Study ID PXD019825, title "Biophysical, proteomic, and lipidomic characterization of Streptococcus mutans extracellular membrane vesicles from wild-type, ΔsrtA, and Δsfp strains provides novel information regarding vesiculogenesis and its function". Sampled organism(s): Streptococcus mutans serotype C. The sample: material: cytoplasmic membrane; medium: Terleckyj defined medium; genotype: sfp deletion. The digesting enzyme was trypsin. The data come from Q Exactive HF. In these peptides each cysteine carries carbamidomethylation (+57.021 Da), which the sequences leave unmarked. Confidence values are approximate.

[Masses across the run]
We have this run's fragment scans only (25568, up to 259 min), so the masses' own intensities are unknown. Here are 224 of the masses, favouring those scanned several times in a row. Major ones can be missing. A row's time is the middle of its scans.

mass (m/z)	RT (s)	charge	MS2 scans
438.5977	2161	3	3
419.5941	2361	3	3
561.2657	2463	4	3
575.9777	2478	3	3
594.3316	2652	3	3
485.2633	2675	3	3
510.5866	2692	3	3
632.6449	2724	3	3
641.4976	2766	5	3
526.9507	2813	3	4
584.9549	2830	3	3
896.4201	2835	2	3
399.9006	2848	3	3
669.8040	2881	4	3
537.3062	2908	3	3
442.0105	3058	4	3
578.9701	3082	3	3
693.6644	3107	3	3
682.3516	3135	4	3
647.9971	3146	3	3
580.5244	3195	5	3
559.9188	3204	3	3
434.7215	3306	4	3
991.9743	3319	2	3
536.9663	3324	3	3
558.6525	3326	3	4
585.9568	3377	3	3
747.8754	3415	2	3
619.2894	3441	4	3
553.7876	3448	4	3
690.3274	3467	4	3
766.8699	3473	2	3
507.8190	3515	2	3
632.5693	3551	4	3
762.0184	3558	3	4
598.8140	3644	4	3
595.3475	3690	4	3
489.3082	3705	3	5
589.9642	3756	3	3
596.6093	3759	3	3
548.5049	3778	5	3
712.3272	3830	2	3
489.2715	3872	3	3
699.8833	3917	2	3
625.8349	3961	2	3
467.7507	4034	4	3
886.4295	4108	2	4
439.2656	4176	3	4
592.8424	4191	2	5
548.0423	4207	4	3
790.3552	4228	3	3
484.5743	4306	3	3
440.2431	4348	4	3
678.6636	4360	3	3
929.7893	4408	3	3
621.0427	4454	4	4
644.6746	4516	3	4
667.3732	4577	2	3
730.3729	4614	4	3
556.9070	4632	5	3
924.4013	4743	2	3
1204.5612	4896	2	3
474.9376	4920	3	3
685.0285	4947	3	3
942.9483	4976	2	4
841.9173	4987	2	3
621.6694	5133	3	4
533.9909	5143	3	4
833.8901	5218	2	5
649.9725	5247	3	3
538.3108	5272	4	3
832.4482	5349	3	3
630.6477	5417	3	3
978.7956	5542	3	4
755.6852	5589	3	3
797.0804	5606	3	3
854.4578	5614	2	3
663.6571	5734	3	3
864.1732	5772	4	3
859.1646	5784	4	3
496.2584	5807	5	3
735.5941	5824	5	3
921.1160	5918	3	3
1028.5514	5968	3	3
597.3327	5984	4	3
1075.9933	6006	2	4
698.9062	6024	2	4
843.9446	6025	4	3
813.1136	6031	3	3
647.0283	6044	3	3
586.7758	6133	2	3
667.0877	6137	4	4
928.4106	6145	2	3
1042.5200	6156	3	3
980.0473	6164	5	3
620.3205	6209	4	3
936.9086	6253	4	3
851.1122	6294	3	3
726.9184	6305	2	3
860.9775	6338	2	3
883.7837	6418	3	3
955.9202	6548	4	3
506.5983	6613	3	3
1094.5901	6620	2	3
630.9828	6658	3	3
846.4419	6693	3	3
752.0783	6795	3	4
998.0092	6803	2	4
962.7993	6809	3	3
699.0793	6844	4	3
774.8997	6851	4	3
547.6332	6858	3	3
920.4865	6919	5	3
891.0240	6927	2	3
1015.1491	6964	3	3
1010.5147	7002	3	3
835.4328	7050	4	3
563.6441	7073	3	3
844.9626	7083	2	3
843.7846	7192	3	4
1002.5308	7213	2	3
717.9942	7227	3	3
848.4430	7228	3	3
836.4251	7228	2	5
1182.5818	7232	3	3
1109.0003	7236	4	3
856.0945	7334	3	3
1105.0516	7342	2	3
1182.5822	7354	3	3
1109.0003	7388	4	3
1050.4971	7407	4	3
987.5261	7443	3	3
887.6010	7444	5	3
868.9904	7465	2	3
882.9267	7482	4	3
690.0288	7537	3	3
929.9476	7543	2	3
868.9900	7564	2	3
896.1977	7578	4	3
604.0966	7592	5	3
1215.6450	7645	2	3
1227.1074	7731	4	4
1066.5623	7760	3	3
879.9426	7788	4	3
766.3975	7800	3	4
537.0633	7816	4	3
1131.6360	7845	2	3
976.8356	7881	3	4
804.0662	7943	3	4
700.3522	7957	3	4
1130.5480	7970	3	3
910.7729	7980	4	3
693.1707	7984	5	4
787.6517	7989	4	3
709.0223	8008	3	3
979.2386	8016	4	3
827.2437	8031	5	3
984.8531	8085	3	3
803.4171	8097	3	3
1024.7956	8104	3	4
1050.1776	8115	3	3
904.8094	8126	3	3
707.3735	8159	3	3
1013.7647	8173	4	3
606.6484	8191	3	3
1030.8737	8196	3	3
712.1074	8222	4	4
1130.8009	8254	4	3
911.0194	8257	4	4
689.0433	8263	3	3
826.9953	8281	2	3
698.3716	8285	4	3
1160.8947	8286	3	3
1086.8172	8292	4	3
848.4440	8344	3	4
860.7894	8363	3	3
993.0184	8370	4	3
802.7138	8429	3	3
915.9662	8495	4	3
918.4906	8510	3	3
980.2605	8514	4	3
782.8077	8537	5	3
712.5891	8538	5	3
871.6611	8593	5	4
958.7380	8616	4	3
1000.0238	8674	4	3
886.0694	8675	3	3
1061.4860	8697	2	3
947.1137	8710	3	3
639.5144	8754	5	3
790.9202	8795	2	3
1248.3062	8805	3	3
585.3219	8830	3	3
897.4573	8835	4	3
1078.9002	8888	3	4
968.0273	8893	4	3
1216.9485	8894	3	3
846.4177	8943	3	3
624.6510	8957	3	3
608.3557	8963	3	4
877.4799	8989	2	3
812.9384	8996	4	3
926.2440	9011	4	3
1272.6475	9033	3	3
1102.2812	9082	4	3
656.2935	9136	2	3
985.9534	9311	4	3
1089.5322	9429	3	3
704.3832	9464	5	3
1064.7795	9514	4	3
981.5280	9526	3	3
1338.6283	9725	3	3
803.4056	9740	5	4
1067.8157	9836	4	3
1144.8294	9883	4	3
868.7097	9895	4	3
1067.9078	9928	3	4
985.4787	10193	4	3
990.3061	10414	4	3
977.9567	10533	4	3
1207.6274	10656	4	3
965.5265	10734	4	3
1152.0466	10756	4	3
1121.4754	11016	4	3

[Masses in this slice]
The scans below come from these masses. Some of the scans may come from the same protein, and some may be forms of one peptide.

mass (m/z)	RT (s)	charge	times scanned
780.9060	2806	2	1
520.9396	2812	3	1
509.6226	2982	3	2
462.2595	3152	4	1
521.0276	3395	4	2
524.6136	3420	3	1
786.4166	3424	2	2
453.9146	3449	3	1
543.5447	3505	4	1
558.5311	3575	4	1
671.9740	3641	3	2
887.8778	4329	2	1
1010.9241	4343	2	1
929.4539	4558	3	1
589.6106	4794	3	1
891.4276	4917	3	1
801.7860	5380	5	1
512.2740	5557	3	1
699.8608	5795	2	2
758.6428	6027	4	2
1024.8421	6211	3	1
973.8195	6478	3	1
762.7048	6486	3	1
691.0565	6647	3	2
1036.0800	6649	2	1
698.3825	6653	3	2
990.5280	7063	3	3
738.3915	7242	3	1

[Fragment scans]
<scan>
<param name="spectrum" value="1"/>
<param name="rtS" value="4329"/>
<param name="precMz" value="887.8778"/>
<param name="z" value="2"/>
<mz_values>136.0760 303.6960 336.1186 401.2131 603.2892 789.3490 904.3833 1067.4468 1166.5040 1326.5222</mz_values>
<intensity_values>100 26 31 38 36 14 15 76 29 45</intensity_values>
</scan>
Annotation: 401.2131 [y3 +PER] | 603.2892 [y5 +AM] | 789.3490 [y7 +AD] | 904.3833 [y8 +D] | 1067.4468 [y9 +Y] | 1166.5040 [y10 +V] | 1326.5222 [y11 +C] | 336.1186 [b3 +GDY] | 136.0760 [imm(Y)]
Leading candidate: GDYICVYDADAMPER (0.99)
From: Glycosyltransferase family 2 protein (IGS65_001475, A0AAX1K335)

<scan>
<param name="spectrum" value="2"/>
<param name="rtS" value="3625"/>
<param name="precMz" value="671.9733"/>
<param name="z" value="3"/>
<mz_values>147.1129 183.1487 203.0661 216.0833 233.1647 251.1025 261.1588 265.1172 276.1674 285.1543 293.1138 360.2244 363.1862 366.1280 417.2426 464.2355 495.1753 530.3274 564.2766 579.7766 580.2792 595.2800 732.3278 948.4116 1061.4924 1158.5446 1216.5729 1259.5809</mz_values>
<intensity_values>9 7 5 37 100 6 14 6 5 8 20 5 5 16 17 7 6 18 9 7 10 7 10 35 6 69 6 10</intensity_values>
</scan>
Annotation: 147.1129 [y1 +K] | 363.1862 [y3 +SE] | 464.2355 [y4 +T] | 595.2800 [y5 +M] | 732.3278 [y6 +H] | 948.4116 [y8 +SE] | 1061.4924 [y9 +I] | 1158.5446 [y10 +P] | 579.7766 [y10++] | 1259.5809 [y11 +T] | 261.1588 [b2 +FI] | 233.1647 [a2] | 203.0661 [int(SD)] | 265.1172 [int(YE-CO)] | 293.1138 [int(YE)] | 366.1280 [int(SDY)] | 495.1753 [int(SDYE)] | 564.2766 [int(PISEH)]
Leading candidate: FISDYETPISEHMTSEK (0.99)
From: Inosine-5'-monophosphate dehydrogenase (guaB, A0AAX1K1D5)

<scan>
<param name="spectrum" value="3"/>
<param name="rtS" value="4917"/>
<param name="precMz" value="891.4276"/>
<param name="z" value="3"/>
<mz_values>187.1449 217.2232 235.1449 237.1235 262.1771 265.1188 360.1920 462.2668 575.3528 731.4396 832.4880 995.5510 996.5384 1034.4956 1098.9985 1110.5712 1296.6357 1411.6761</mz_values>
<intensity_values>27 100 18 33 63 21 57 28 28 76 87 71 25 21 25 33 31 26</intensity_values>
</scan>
Annotation: 462.2668 [y4] | 575.3528 [y5 +L] | 731.4396 [y7 +GV] | 832.4880 [y8 +T] | 995.5510 [y9 +Y] | 1110.5712 [y10 +D] | 1296.6357 [y11 +W] | 1411.6761 [y12 +D] | 360.1920 [b3-H2O] | 187.1449 [a2] | 237.1235 [int(TY-CO)] | 265.1188 [int(TY)]
Leading candidate: ITYVEGDKSHMDWDYTGVLTSVR (0.90)
From: Glucosyltransferase-S (gtfD, P49331)

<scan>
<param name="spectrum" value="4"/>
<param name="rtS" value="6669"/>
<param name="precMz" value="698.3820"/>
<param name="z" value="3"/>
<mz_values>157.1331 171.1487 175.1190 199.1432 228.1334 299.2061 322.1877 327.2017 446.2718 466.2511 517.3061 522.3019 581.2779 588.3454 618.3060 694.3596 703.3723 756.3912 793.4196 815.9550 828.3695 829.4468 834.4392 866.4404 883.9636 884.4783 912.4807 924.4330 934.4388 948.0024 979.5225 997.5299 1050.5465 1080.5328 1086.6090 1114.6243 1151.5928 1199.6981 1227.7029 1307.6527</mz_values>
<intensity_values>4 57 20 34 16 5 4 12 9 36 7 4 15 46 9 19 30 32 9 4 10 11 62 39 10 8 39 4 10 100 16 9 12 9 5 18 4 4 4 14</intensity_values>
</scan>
Annotation: -
Leading candidate: no peptide assigned

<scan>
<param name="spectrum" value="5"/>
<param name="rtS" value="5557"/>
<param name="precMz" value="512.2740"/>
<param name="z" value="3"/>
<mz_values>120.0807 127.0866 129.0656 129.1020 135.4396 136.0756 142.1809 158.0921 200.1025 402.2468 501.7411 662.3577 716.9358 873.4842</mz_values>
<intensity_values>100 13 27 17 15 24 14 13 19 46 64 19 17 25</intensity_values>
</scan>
Annotation: 402.2468 [y4] | 662.3577 [y6 +M[Oxidation]L] | 129.0656 [b2 +GA] | 200.1025 [b3 +A] | 158.0921 [y1-NH3] | 120.0807 [imm(F)]
Leading candidate: GAAADIVFQM[Oxidation]LGGIR (0.90)
From: Inosine-5'-monophosphate dehydrogenase (guaB, A0AAX1K1D5)

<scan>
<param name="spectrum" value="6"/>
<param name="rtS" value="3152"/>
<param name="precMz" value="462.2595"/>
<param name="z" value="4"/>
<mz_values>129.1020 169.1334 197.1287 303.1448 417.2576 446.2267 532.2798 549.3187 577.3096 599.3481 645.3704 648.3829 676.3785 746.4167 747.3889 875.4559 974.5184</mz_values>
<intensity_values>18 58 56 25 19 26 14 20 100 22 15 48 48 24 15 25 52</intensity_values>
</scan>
Annotation: 417.2576 [y3 +NRK] | 532.2798 [y4 +D] | 645.3704 [y5 +L] | 746.4167 [y6 +T] | 875.4559 [y7 +E] | 974.5184 [y8 +V] | 577.3096 [b5] | 676.3785 [b6 +V] | 129.1020 [y1-H2O] | 303.1448 [b2-NH3] | 549.3187 [a5] | 648.3829 [a6] | 169.1334 [int(VP-CO)] | 197.1287 [int(VP)]
Leading candidate: YRISGVPVVETLDNRK (0.99)
From: Inosine-5'-monophosphate dehydrogenase (guaB, A0AAX1K1D5)

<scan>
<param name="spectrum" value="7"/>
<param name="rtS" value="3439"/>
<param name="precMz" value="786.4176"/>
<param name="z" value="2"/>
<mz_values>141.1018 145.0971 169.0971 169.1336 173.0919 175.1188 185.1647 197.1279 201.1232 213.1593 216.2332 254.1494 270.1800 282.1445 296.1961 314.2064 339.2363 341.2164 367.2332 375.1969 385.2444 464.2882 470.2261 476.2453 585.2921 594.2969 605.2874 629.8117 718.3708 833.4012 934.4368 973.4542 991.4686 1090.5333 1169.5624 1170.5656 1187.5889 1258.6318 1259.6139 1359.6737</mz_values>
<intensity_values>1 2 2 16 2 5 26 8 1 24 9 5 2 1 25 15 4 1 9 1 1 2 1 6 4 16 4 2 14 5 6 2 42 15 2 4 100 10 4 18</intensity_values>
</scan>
Annotation: 175.1188 [y1 +R] | 375.1969 [y3 +AE] | 476.2453 [y4 +T] | 605.2874 [y5 +E] | 718.3708 [y6 +L] | 833.4012 [y7 +D] | 934.4368 [y8 +T] | 991.4686 [y9 +G] | 1090.5333 [y10 +V] | 1187.5889 [y11 +P] | 594.2969 [y11++] | 1258.6318 [y12 +A] | 629.8117 [y12++] | 1359.6737 [y13 +T] | 213.1593 [b2 +LV] | 314.2064 [b3 +T] | 385.2444 [b4 +A] | 973.4542 [y9-H2O] | 1170.5656 [y11-NH3] | 585.2921 [y11-H2O++] | 296.1961 [b3-H2O] | 367.2332 [b4-H2O] | 464.2882 [b5-H2O] | 185.1647 [a2] | 141.1018 [int(AP-CO)] | 145.0971 [int(TA-CO)] | 169.0971 [int(AP)] | 169.1336 [int(PV-CO)] | 173.0919 [int(TA)] | 197.1279 [int(PV)] | 201.1232 [int(VT)] | 254.1494 [int(PVG)] | 470.2261 [int(PVGTD)]
Leading candidate: LVTAPVGTDLETAER (0.99)
From: Inosine-5'-monophosphate dehydrogenase (guaB, A0AAX1K1D5)

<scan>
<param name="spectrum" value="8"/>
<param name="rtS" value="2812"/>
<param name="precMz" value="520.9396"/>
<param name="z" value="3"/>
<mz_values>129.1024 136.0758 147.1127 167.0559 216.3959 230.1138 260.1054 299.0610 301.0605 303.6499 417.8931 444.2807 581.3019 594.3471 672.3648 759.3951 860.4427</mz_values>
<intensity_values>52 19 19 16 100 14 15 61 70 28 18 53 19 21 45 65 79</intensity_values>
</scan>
Annotation: 147.1127 [y1 +K] | 444.2807 [y4 +PSL] | 672.3648 [y6 +NN] | 759.3951 [y7 +S] | 860.4427 [y8 +T] | 230.1138 [b2 +TQ] | 129.1024 [y1-H2O] | 260.1054 [int(GMA)]
Leading candidate: TQGMAVITSNNPSLK (0.90)
From: Glucosyltransferase-S (gtfD, P49331)

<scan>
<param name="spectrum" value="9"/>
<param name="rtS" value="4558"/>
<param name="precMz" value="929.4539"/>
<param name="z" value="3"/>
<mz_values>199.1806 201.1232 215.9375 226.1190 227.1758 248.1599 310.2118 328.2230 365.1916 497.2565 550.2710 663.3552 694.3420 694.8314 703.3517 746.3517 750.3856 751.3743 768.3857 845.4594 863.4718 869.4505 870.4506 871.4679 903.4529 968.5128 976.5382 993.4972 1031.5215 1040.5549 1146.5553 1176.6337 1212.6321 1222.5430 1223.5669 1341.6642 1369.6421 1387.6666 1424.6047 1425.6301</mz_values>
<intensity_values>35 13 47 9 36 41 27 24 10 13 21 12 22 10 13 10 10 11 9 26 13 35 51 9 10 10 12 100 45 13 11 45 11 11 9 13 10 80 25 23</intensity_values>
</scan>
Annotation: 248.1599 [y2 +TK] | 768.3857 [y6] | 993.4972 [y8 +PQ] | 497.2565 [y8++] | 550.2710 [b5] | 663.3552 [b6 +L] | 750.3856 [b7 +S] | 863.4718 [b8 +I] | 1176.6337 [b11 +LEA] | 845.4594 [b8-H2O] | 365.1916 [int(INH)]
Leading candidate: NAINHLSILEAWSDNDPQYNKDTK (0.90)
From: Glucosyltransferase-S (gtfD, P49331)

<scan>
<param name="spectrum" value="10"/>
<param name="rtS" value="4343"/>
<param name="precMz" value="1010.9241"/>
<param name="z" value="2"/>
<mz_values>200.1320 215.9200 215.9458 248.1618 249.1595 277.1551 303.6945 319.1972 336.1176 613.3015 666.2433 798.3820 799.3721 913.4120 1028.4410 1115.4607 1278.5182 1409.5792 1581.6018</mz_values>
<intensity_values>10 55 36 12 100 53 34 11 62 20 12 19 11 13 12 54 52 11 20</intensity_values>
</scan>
Annotation: 248.1618 [y2 +TK] | 319.1972 [y3 +A] | 613.3015 [y5 +YM] | 798.3820 [y7 +GQ] | 913.4120 [y8 +D] | 1028.4410 [y9 +D] | 1115.4607 [y10 +S] | 1278.5182 [y11 +Y] | 1409.5792 [y12 +M] | 1581.6018 [y14 +GD] | 277.1551 [b2 +LY] | 249.1595 [a2] | 336.1176 [int(YGD)]
Leading candidate: LYYGDMYSDDGQYMATK (0.90)
From: Glucosyltransferase-S (gtfD, P49331)

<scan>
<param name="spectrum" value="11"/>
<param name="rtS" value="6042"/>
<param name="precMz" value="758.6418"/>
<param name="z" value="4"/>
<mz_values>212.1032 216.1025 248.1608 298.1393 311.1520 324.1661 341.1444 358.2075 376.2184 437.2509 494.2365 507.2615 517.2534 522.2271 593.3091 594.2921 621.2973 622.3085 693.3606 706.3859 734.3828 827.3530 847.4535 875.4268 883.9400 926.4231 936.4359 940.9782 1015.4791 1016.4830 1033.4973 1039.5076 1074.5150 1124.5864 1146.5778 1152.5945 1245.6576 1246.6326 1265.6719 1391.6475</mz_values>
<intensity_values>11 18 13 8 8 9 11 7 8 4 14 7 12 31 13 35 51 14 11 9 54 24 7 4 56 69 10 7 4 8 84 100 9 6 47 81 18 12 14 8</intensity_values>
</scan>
Annotation: 248.1608 [y2 +TK] | 376.2184 [y3 +Q] | 507.2615 [y4 +M] | 594.2921 [y5 +S] | 693.3606 [y6 +V] | 936.4359 [y8 +NE] | 1033.4973 [y9 +P] | 517.2534 [y9++] | 1146.5778 [y10 +L] | 1245.6576 [y11 +V] | 883.9400 [y16++] | 827.3530 [b7] | 926.4231 [b8 +V] | 1039.5076 [b9 +L] | 1152.5945 [b10 +L] | 1265.6719 [b11 +I] | 358.2075 [y3-H2O] | 1015.4791 [y9-H2O] | 1016.4830 [y9-NH3] | 875.4268 [y16-NH3++] | 212.1032 [int(PN)] | 298.1393 [int(PAE)] | 324.1661 [int(SHV)] | 341.1444 [int(PNE)] | 437.2509 [int(SHVL)] | 522.2271 [int(PAESH)] | 621.2973 [int(PAESHV)]
Leading candidate: KGYTFDDVLLIPAESHVLPNEVSMQTK (0.99)
From: Inosine-5'-monophosphate dehydrogenase (guaB, A0AAX1K1D5)

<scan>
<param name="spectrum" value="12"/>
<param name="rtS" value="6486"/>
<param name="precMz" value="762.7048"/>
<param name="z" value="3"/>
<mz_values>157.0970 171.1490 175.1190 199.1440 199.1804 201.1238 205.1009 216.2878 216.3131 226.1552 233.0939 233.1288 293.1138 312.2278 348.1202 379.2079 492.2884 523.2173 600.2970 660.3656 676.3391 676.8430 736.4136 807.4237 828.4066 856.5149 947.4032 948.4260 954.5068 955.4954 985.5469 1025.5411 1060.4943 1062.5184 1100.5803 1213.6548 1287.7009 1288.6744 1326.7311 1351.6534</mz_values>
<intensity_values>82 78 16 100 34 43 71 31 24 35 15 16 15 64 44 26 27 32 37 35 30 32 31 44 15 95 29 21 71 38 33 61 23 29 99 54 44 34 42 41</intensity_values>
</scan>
Annotation: 660.3656 [y6] | 807.4237 [y7 +F] | 954.5068 [y8 +F] | 1025.5411 [y9 +A] | 201.1238 [y2-NH3]
Leading candidate: NAQDLEYEANLAFFNSQLAK (0.60); else another sequence or form (0.40)
From: Phosphopantetheine adenylyltransferase (coaD, Q8DVH2), if the peptide is right
Probable co-eluting peptide: TMDIGGDKELPYFDLPKEM[Oxidation]NPFLGFR/4 at m/z 762.37, with 175.1190 [y1] | 233.0939 [b2] | 348.1202 [b3] | 379.2079 [y3] | 736.4136 [y6] | 1060.4943 [b10]

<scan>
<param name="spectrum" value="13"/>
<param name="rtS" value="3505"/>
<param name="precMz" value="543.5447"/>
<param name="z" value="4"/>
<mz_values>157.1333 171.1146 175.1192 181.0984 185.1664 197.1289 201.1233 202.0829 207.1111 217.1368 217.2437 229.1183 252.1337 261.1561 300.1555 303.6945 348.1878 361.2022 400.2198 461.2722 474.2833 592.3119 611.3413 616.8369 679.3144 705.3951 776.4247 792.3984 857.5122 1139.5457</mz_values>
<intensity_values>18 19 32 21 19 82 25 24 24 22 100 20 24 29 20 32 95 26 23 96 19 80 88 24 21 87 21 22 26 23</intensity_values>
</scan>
Annotation: 261.1561 [y2 +NK] | 348.1878 [y3 +S] | 461.2722 [y4 +L] | 592.3119 [y5 +M] | 705.3951 [y6 +L] | 616.8369 [b11++]
Leading candidate: KKYTQSNIPTAYALMLSNK (0.90)
From: Glucosyltransferase-S (gtfD, P49331)

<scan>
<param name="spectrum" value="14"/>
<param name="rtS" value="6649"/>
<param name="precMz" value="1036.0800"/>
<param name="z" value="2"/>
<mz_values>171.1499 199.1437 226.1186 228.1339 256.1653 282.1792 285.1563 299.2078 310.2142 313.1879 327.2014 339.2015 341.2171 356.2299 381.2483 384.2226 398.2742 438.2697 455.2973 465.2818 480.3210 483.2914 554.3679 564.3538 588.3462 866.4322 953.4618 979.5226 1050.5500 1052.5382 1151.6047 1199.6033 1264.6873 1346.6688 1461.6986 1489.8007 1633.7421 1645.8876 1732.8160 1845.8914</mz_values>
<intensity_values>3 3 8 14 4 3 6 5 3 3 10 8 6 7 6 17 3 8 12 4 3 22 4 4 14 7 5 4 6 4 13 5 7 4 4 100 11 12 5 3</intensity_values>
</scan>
Annotation: 588.3462 [y6] | 866.4322 [y8 +YD] | 979.5226 [y9 +I] | 1050.5500 [y10 +A] | 1151.6047 [y11 +T] | 1264.6873 [y12 +I] | 1489.8007 [y14 +PQ] | 1645.8876 [y16 +GV] | 199.1437 [b2 +VV] | 327.2014 [b4 +AG] | 483.2914 [b6 +VG] | 465.2818 [b6-H2O] | 564.3538 [b7-H2O] | 171.1499 [a2] | 299.2078 [a4] | 455.2973 [a6] | 226.1186 [int(PQ)] | 256.1653 [int(VGV)] | 285.1563 [int(AGVG)] | 313.1879 [int(GVGV)] | 339.2015 [int(PQI)] | 438.2697 [int(VPQI)]
Leading candidate: VVAGVGVPQITAIYDAASIAR (0.98)
From: Inosine-5'-monophosphate dehydrogenase (guaB, A0AAX1K1D5)
Probable co-eluting peptide: VQLVGDDFFVTNTDYLAR/2 at m/z 1037.02, with 228.1339 [b2] | 341.2171 [b3] | 953.4618 [y8] | 1052.5382 [y9] | 1199.6033 [y10] | 1346.6688 [y11] | 1461.6986 [y12] | 1633.7421 [y14] | 1732.8160 [y15] | 1845.8914 [y16]

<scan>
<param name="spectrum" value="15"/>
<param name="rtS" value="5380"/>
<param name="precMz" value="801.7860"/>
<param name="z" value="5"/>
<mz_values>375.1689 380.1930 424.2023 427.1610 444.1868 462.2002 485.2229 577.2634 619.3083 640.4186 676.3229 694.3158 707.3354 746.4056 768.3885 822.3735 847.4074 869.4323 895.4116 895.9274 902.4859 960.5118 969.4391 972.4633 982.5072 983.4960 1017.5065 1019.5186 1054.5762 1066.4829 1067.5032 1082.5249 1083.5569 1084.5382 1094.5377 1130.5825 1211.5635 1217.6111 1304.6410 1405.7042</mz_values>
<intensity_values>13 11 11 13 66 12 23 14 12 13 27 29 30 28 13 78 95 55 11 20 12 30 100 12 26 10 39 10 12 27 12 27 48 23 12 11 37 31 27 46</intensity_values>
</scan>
Annotation: 707.3354 [y6] | 380.1930 [b3 +ELH] | 694.3158 [b6 +ENA] | 822.3735 [b7 +Q] | 969.4391 [b8 +F] | 485.2229 [b8++] | 1082.5249 [b9 +I] | 1211.5635 [b10 +E] | 375.1689 [int(PNY)] | 462.2002 [int(PNYS)]
Leading candidate: ELHENAQFIEMSGAGLIESHPHDVQITNEAPNYSVQ (0.60); else another sequence or form (0.40)
From: Inosine-5'-monophosphate dehydrogenase (guaB, A0AAX1K1D5), if the peptide is right

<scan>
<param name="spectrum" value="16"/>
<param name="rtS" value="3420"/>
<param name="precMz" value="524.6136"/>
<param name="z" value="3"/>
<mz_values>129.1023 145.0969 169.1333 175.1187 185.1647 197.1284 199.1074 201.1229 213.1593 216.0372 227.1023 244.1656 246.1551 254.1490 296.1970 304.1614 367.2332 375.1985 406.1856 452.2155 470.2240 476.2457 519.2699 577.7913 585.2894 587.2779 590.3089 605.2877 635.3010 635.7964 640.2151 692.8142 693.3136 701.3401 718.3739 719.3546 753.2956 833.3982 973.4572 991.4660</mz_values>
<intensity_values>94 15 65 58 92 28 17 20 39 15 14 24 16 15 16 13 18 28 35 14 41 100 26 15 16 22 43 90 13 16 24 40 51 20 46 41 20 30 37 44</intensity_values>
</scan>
Same neutral mass as scan 7, in a different charge state and at about the same time. Recurring here: that scan's b2, y1, y3, y4, y5, y6, y7 and y9.
Annotation: 175.1187 [y1 +R] | 304.1614 [y2 +E] | 375.1985 [y3 +A] | 476.2457 [y4 +T] | 605.2877 [y5 +E] | 718.3739 [y6 +L] | 833.3982 [y7 +D] | 991.4660 [y9 +GT] | 213.1593 [b2 +LV] | 587.2779 [y5-H2O] | 701.3401 [y6-NH3] | 973.4572 [y9-H2O] | 585.2894 [y11-H2O++] | 296.1970 [b3-H2O] | 367.2332 [b4-H2O] | 185.1647 [a2] | 169.1333 [int(PV-CO)] | 197.1284 [int(PV)] | 201.1229 [int(VT)] | 254.1490 [int(PVG)] | 470.2240 [int(PVGTD)]
Leading candidate: LVTAPVGTDLETAER (0.99)
From: Inosine-5'-monophosphate dehydrogenase (guaB, A0AAX1K1D5)

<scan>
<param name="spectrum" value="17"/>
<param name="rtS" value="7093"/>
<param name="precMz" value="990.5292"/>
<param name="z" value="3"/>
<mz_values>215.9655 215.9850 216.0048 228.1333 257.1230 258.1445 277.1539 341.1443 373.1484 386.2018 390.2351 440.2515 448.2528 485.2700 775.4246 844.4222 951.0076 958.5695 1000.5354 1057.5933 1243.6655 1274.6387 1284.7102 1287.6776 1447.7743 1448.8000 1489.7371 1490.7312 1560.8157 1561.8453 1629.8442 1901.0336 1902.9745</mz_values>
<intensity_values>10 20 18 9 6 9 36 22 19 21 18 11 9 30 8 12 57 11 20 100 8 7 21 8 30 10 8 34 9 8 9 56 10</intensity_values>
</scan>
Annotation: 448.2528 [y4] | 775.4246 [y7 +EVV] | 1057.5933 [y10 +PGK] | 1284.7102 [y12 +NL] | 1447.7743 [y13 +Y] | 1901.0336 [y17] | 951.0076 [y17++] | 1000.5354 [y18++ +V] | 258.1445 [b3 +SGI] | 386.2018 [b4 +Q] | 485.2700 [b5 +V] | 228.1333 [int(QV)] | 277.1539 [int(IY)] | 341.1443 [int(PDQ)] | 373.1484 [int(ADW)]
Leading candidate: SGIQVIADWVPDQIYNLPGKEVVTATR (0.90)
From: Glucosyltransferase-S (gtfD, P49331)

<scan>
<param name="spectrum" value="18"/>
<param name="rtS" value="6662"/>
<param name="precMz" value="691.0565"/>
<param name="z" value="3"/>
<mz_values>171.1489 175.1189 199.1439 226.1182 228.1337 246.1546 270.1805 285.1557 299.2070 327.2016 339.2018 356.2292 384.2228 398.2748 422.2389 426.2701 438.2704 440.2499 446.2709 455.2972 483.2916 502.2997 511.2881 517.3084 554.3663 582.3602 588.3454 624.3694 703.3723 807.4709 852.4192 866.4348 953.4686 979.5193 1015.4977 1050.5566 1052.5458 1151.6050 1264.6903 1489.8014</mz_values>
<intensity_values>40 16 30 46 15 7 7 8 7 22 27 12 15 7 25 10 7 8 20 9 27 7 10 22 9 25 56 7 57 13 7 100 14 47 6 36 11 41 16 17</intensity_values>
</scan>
Same neutral mass as scan 14, in a different charge state and at about the same time. Recurring here: scan 14's b6, y6, y8, y9, y10, y11, y12 and y14.
Annotation: 175.1189 [y1 +R] | 246.1546 [y2 +A] | 446.2709 [y4 +SI] | 517.3084 [y5 +A] | 588.3454 [y6 +A] | 703.3723 [y7 +D] | 866.4348 [y8 +Y] | 979.5193 [y9 +I] | 1050.5566 [y10 +A] | 1151.6050 [y11 +T] | 1264.6903 [y12 +I] | 1489.8014 [y14 +PQ] | 199.1439 [b2 +VV] | 270.1805 [b3 +A] | 327.2016 [b4 +G] | 426.2701 [b5 +V] | 483.2916 [b6 +G] | 582.3602 [b7 +V] | 807.4709 [b9 +PQ] | 171.1489 [a2] | 299.2070 [a4] | 398.2748 [a5] | 455.2972 [a6] | 554.3663 [a7] | 226.1182 [int(PQ)] | 228.1337 [int(VAG)] | 285.1557 [int(AGVG)] | 339.2018 [int(PQI)] | 438.2704 [int(VPQI)] | 440.2499 [int(PQIT)] | 511.2881 [int(PQITA)] | 624.3694 [int(PQITAI)]
Leading candidate: VVAGVGVPQITAIYDAASIAR (0.99)
From: Inosine-5'-monophosphate dehydrogenase (guaB, A0AAX1K1D5)

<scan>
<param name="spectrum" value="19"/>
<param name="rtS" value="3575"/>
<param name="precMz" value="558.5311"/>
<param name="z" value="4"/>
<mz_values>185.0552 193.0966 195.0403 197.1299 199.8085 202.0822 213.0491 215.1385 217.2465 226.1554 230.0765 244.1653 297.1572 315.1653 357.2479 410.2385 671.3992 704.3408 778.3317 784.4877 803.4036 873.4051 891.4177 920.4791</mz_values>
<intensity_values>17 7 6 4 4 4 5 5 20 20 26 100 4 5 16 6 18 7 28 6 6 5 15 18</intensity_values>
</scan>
Annotation: 244.1653 [y2 +PK] | 357.2479 [y3 +L] | 920.4791 [y8] | 230.0765 [b2 +DN] | 226.1554 [y2-H2O] | 213.0491 [b2-NH3] | 202.0822 [a2]
Leading candidate: DNASDKYFELKGNQTYLPK (0.60); else another sequence or form (0.40)
From: Glucosyltransferase-S (gtfD, P49331), if the peptide is right

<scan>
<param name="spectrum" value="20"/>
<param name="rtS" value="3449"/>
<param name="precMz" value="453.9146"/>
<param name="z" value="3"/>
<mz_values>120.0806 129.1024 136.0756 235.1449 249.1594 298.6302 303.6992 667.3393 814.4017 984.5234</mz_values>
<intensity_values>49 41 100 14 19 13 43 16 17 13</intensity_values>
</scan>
Annotation: 667.3393 [y5] | 814.4017 [y6 +F] | 984.5234 [y8 +GL] | 129.1024 [y1-H2O] | 249.1594 [a2] | 120.0806 [imm(F)] | 136.0756 [imm(Y)]
Leading candidate: LYVGLFYNKDK (0.90)
From: Phosphopantetheine adenylyltransferase (coaD, Q8DVH2)

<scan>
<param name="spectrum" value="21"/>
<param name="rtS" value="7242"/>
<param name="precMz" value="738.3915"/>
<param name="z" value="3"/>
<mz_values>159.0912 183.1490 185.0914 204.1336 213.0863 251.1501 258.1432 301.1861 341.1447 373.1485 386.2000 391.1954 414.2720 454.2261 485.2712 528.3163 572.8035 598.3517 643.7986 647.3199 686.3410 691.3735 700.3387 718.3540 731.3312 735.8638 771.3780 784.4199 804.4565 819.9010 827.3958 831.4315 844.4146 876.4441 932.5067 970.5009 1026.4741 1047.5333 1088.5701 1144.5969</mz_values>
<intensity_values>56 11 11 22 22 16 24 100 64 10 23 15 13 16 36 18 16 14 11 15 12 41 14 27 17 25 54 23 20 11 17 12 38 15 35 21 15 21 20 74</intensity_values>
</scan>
Against scan 17, this peptide measures about 756.41 Da lighter. Shared peaks include scan 17's b3, b4 and b5. Shifted by that mass, divided by the ion's charge: scan 17's y10 to 301.1861 (y3 here), y13 to 691.3735 (y6 here), y17 to 1144.5969 (y10 here), y17++ to 572.8035 (y10++ here).
Annotation: 204.1336 [y2 +GK] | 301.1861 [y3 +P] | 414.2720 [y4 +L] | 528.3163 [y5 +N] | 691.3735 [y6 +Y] | 804.4565 [y7 +I] | 932.5067 [y8 +Q] | 1047.5333 [y9 +D] | 1144.5969 [y10 +P] | 572.8035 [y10++] | 258.1432 [b3 +SGI] | 386.2000 [b4 +Q] | 485.2712 [b5 +V] | 598.3517 [b6 +I] | 784.4199 [b8 +AD] | 970.5009 [b9 +W] | 185.0914 [int(PD-CO)] | 213.0863 [int(PD)] | 341.1447 [int(PDQ)] | 373.1485 [int(ADW)] | 391.1954 [int(IYN)] | 454.2261 [int(PDQI)] | 731.3312 [int(PDQIYN)] | 159.0912 [imm(W)]
Leading candidate: SGIQVIADWVPDQIYNLPGK (0.99)
From: Glucosyltransferase-S (gtfD, P49331)

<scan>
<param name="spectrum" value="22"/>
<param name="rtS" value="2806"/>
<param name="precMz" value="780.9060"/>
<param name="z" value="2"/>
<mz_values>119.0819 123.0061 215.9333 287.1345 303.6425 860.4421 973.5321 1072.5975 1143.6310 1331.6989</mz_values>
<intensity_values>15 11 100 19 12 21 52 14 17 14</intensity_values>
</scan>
Annotation: 860.4421 [y8] | 973.5321 [y9 +I] | 1072.5975 [y10 +V] | 1143.6310 [y11 +A] | 1331.6989 [y13 +GM] | 287.1345 [b3 +TQG]
Leading candidate: TQGMAVITSNNPSLK (0.90)
From: Glucosyltransferase-S (gtfD, P49331)

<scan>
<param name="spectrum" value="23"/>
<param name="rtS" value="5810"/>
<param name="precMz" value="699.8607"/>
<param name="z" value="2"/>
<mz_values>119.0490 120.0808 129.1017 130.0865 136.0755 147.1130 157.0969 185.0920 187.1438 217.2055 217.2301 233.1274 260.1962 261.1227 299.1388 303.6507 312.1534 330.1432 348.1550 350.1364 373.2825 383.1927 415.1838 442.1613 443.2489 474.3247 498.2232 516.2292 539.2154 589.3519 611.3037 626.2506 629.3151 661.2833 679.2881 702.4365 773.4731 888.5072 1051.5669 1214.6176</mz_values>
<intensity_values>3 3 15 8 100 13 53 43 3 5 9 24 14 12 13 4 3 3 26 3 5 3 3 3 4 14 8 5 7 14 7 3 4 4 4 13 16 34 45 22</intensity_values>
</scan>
Annotation: 147.1130 [y1 +K] | 260.1962 [y2 +L] | 373.2825 [y3 +L] | 474.3247 [y4 +T] | 589.3519 [y5 +D] | 702.4365 [y6 +I] | 773.4731 [y7 +A] | 888.5072 [y8 +D] | 1051.5669 [y9 +Y] | 1214.6176 [y10 +Y] | 185.0920 [b2 +SP] | 348.1550 [b3 +Y] | 626.2506 [b5 +YD] | 129.1017 [y1-H2O] | 130.0865 [y1-NH3] | 330.1432 [b3-H2O] | 157.0969 [a2] | 233.1274 [int(PY-CO)] | 261.1227 [int(PY)] | 350.1364 [int(YDA)] | 415.1838 [int(DAID)] | 442.1613 [int(YYD)] | 443.2489 [int(IDTL)] | 539.2154 [int(PYYD)] | 136.0755 [imm(Y)]
Leading candidate: SPYYDAIDTLLK (0.99)
From: Glucosyltransferase-S (gtfD, P49331)

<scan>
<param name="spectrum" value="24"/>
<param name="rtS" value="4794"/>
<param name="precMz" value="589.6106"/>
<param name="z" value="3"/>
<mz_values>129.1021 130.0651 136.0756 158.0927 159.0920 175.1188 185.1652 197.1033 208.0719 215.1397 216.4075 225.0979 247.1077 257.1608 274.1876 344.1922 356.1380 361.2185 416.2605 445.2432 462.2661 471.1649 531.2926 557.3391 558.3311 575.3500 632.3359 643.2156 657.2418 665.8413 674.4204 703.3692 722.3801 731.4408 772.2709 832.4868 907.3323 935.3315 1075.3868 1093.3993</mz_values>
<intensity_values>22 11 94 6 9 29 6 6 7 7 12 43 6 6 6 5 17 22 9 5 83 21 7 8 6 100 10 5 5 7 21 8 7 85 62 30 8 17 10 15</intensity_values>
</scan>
Against scan 3, the neutral mass is about 905.45 Da lighter. Recurring here: scan 3's y4, y5, y7 and y8.
Annotation: 175.1188 [y1 +R] | 274.1876 [y2 +V] | 361.2185 [y3 +S] | 462.2661 [y4 +T] | 575.3500 [y5 +L] | 674.4204 [y6 +V] | 731.4408 [y7 +G] | 832.4868 [y8 +T] | 225.0979 [b2 +SH] | 356.1380 [b3 +M] | 471.1649 [b4 +D] | 657.2418 [b5 +W] | 772.2709 [b6 +D] | 935.3315 [b7 +Y] | 1093.3993 [b9 +TG] | 158.0927 [y1-NH3] | 257.1608 [y2-NH3] | 344.1922 [y3-NH3] | 445.2432 [y4-NH3] | 557.3391 [y5-H2O] | 1075.3868 [b9-H2O] | 197.1033 [a2] | 907.3323 [a7] | 215.1397 [int(LT)] | 136.0756 [imm(Y)] | 159.0920 [imm(W)]
Leading candidate: SHMDWDYTGVLTSVR (0.99)
From: Glucosyltransferase-S (gtfD, P49331)

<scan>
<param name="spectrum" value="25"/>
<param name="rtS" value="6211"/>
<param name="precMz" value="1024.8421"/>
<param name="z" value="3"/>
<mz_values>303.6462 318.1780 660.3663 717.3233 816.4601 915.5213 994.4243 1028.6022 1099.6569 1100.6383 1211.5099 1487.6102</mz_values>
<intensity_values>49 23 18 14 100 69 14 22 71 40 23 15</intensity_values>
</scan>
Annotation: 318.1780 [y3 +NGK] | 660.3663 [y6 +QTI] | 816.4601 [y8 +GV] | 915.5213 [y9 +V] | 1028.6022 [y10 +L] | 1099.6569 [y11 +A] | 1211.5099 [b10]
Leading candidate: FANDKNGDWYYLNSDGIALVGVQTINGK (0.90)
From: Glucosyltransferase-S (gtfD, P49331)

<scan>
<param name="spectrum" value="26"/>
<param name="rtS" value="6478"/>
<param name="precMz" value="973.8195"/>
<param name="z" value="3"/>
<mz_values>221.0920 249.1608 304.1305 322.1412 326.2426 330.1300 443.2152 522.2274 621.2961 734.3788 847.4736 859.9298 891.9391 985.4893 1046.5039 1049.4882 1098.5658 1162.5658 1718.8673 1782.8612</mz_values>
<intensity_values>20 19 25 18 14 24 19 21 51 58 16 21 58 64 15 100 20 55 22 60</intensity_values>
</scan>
Annotation: 1049.4882 [y9] | 1162.5658 [y10 +L] | 1782.8612 [y16] | 891.9391 [y16++] | 221.0920 [b2 +GY] | 322.1412 [b3 +T] | 985.4893 [y9-CH4SO] | 734.3788 [y13-H2O++] | 1718.8673 [y16-CH4SO] | 304.1305 [b3-H2O] | 326.2426 [int(VLL)] | 330.1300 [int(DDV)] | 443.2152 [int(DDVL)] | 522.2274 [int(PAESH)] | 621.2961 [int(PAESHV)]
Leading candidate: GYTFDDVLLIPAESHVLPNEVSM[Oxidation]QTK (0.60); else another sequence or form (0.40)
From: Inosine-5'-monophosphate dehydrogenase (guaB, A0AAX1K1D5), if the peptide is right

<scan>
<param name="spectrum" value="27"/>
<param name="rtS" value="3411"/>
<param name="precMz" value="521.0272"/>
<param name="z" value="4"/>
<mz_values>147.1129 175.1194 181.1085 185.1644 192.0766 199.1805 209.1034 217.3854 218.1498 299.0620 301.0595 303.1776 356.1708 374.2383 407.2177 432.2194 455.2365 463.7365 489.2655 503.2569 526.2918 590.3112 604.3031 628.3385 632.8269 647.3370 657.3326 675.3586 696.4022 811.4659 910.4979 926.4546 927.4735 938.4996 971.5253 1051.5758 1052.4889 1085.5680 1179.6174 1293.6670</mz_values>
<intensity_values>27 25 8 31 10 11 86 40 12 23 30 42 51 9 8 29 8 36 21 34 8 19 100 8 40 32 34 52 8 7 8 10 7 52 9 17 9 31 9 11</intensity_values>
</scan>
Annotation: 175.1194 [y1 +R] | 303.1776 [y3 +GA] | 432.2194 [y4 +E] | 503.2569 [y5 +A] | 604.3031 [y6 +T] | 209.1034 [b2 +AH] | 356.1708 [b3 +F] | 1051.5758 [b9] | 526.2918 [b9++] | 1179.6174 [b11 +AG] | 590.3112 [b11++] | 1293.6670 [b12 +N] | 647.3370 [b12++] | 657.3326 [y7-H2O] | 181.1085 [a2] | 696.4022 [int(PDRTLI)]
Leading candidate: AHFPDRTLIAGNIATAEGAR (0.99)
From: Inosine-5'-monophosphate dehydrogenase (guaB, A0AAX1K1D5)

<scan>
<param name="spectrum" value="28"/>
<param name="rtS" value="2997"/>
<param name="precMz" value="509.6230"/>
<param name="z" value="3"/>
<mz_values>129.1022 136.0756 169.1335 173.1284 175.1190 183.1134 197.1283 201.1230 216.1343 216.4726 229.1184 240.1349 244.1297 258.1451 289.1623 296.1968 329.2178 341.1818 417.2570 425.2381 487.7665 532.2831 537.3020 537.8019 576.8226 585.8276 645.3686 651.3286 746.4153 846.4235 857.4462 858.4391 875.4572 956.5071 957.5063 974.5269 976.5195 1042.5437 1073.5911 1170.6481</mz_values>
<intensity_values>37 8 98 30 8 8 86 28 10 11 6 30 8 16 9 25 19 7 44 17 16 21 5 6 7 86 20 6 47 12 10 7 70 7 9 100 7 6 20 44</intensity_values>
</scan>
Against scan 6, the neutral mass is about 319.16 Da lighter. Shared peaks include that scan's y3, y4, y5, y6, y7 and y8. Shifted by that mass: scan 6's b5 to 258.1451 (b3 here).
Annotation: 417.2570 [y3 +NRK] | 532.2831 [y4 +D] | 645.3686 [y5 +L] | 746.4153 [y6 +T] | 875.4572 [y7 +E] | 974.5269 [y8 +V] | 487.7665 [y8++] | 1073.5911 [y9 +V] | 537.3020 [y9++] | 1170.6481 [y10 +P] | 585.8276 [y10++] | 201.1230 [b2 +IS] | 258.1451 [b3 +G] | 129.1022 [y1-H2O] | 857.4462 [y7-H2O] | 858.4391 [y7-NH3] | 956.5071 [y8-H2O] | 957.5063 [y8-NH3] | 576.8226 [y10-H2O++] | 183.1134 [b2-H2O] | 240.1349 [b3-H2O] | 173.1284 [a2] | 169.1335 [int(VP-CO)] | 197.1283 [int(VP)] | 229.1184 [int(VE)] | 244.1297 [int(SGV)] | 296.1968 [int(VPV)] | 341.1818 [int(SGVP)] | 425.2381 [int(PVVE)] | 537.8019 [y9++ isotope]
Leading candidate: ISGVPVVETLDNRK (0.99)
From: Inosine-5'-monophosphate dehydrogenase (guaB, A0AAX1K1D5)

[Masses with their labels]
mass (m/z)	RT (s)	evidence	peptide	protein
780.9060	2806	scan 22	TQGMAVITSNNPSLK	gtfD
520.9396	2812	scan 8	TQGMAVITSNNPSLK	gtfD
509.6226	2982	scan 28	ISGVPVVETLDNRK	guaB
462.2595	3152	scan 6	YRISGVPVVETLDNRK	guaB
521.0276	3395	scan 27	AHFPDRTLIAGNIATAEGAR	guaB
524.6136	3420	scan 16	LVTAPVGTDLETAER	guaB
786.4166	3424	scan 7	LVTAPVGTDLETAER	guaB
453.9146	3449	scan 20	LYVGLFYNKDK	coaD
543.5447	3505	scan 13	KKYTQSNIPTAYALMLSNK	gtfD
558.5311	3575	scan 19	DNASDKYFELKGNQTYLPK (uncertain)	gtfD, if the peptide is right
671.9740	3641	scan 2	FISDYETPISEHMTSEK	guaB
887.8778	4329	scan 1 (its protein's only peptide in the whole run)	GDYICVYDADAMPER	Glycosyltransferase family 2 protein (A0AAX1K335) (rests on one peptide)
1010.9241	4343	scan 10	LYYGDMYSDDGQYMATK	gtfD
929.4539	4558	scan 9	NAINHLSILEAWSDNDPQYNKDTK	gtfD
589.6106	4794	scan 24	SHMDWDYTGVLTSVR	gtfD
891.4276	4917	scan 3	ITYVEGDKSHMDWDYTGVLTSVR	gtfD
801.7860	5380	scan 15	ELHENAQFIEMSGAGLIESHPHDVQITNEAPNYSVQ (uncertain)	guaB, if the peptide is right
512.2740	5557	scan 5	GAAADIVFQM[Oxidation]LGGIR	guaB
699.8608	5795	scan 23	SPYYDAIDTLLK	gtfD
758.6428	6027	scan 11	KGYTFDDVLLIPAESHVLPNEVSMQTK	guaB
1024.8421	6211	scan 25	FANDKNGDWYYLNSDGIALVGVQTINGK	gtfD
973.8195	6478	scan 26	GYTFDDVLLIPAESHVLPNEVSM[Oxidation]QTK (uncertain)	guaB, if the peptide is right
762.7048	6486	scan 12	NAQDLEYEANLAFFNSQLAK (uncertain)	coaD, if the peptide is right
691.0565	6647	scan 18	VVAGVGVPQITAIYDAASIAR	guaB
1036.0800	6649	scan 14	VVAGVGVPQITAIYDAASIAR	guaB
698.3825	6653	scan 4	unknown	-
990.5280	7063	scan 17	SGIQVIADWVPDQIYNLPGKEVVTATR	gtfD
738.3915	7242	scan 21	SGIQVIADWVPDQIYNLPGK	gtfD

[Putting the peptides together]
- Scans 2, 5, 6, 7, 11, 14, 16, 18, 27 and 28: 8 peptides of Inosine-5'-monophosphate dehydrogenase (guaB, A0AAX1K1D5). These scans cover residues 11-37, 120-135, 147-178, 271-290, 314-334 and 431-445 of its 493 residues. Scans 15 and 26 may belong here too.
- Scans 3, 8, 9, 10, 13, 17, 21, 22, 23, 24 and 25: 10 peptides of Glucosyltransferase-S (gtfD, P49331). These scans cover residues 494-517, 629-647, 653-681, 695-717, 735-749, 953-979 and 1249-1276 of its 1462 residues. Scan 19 may belong here too.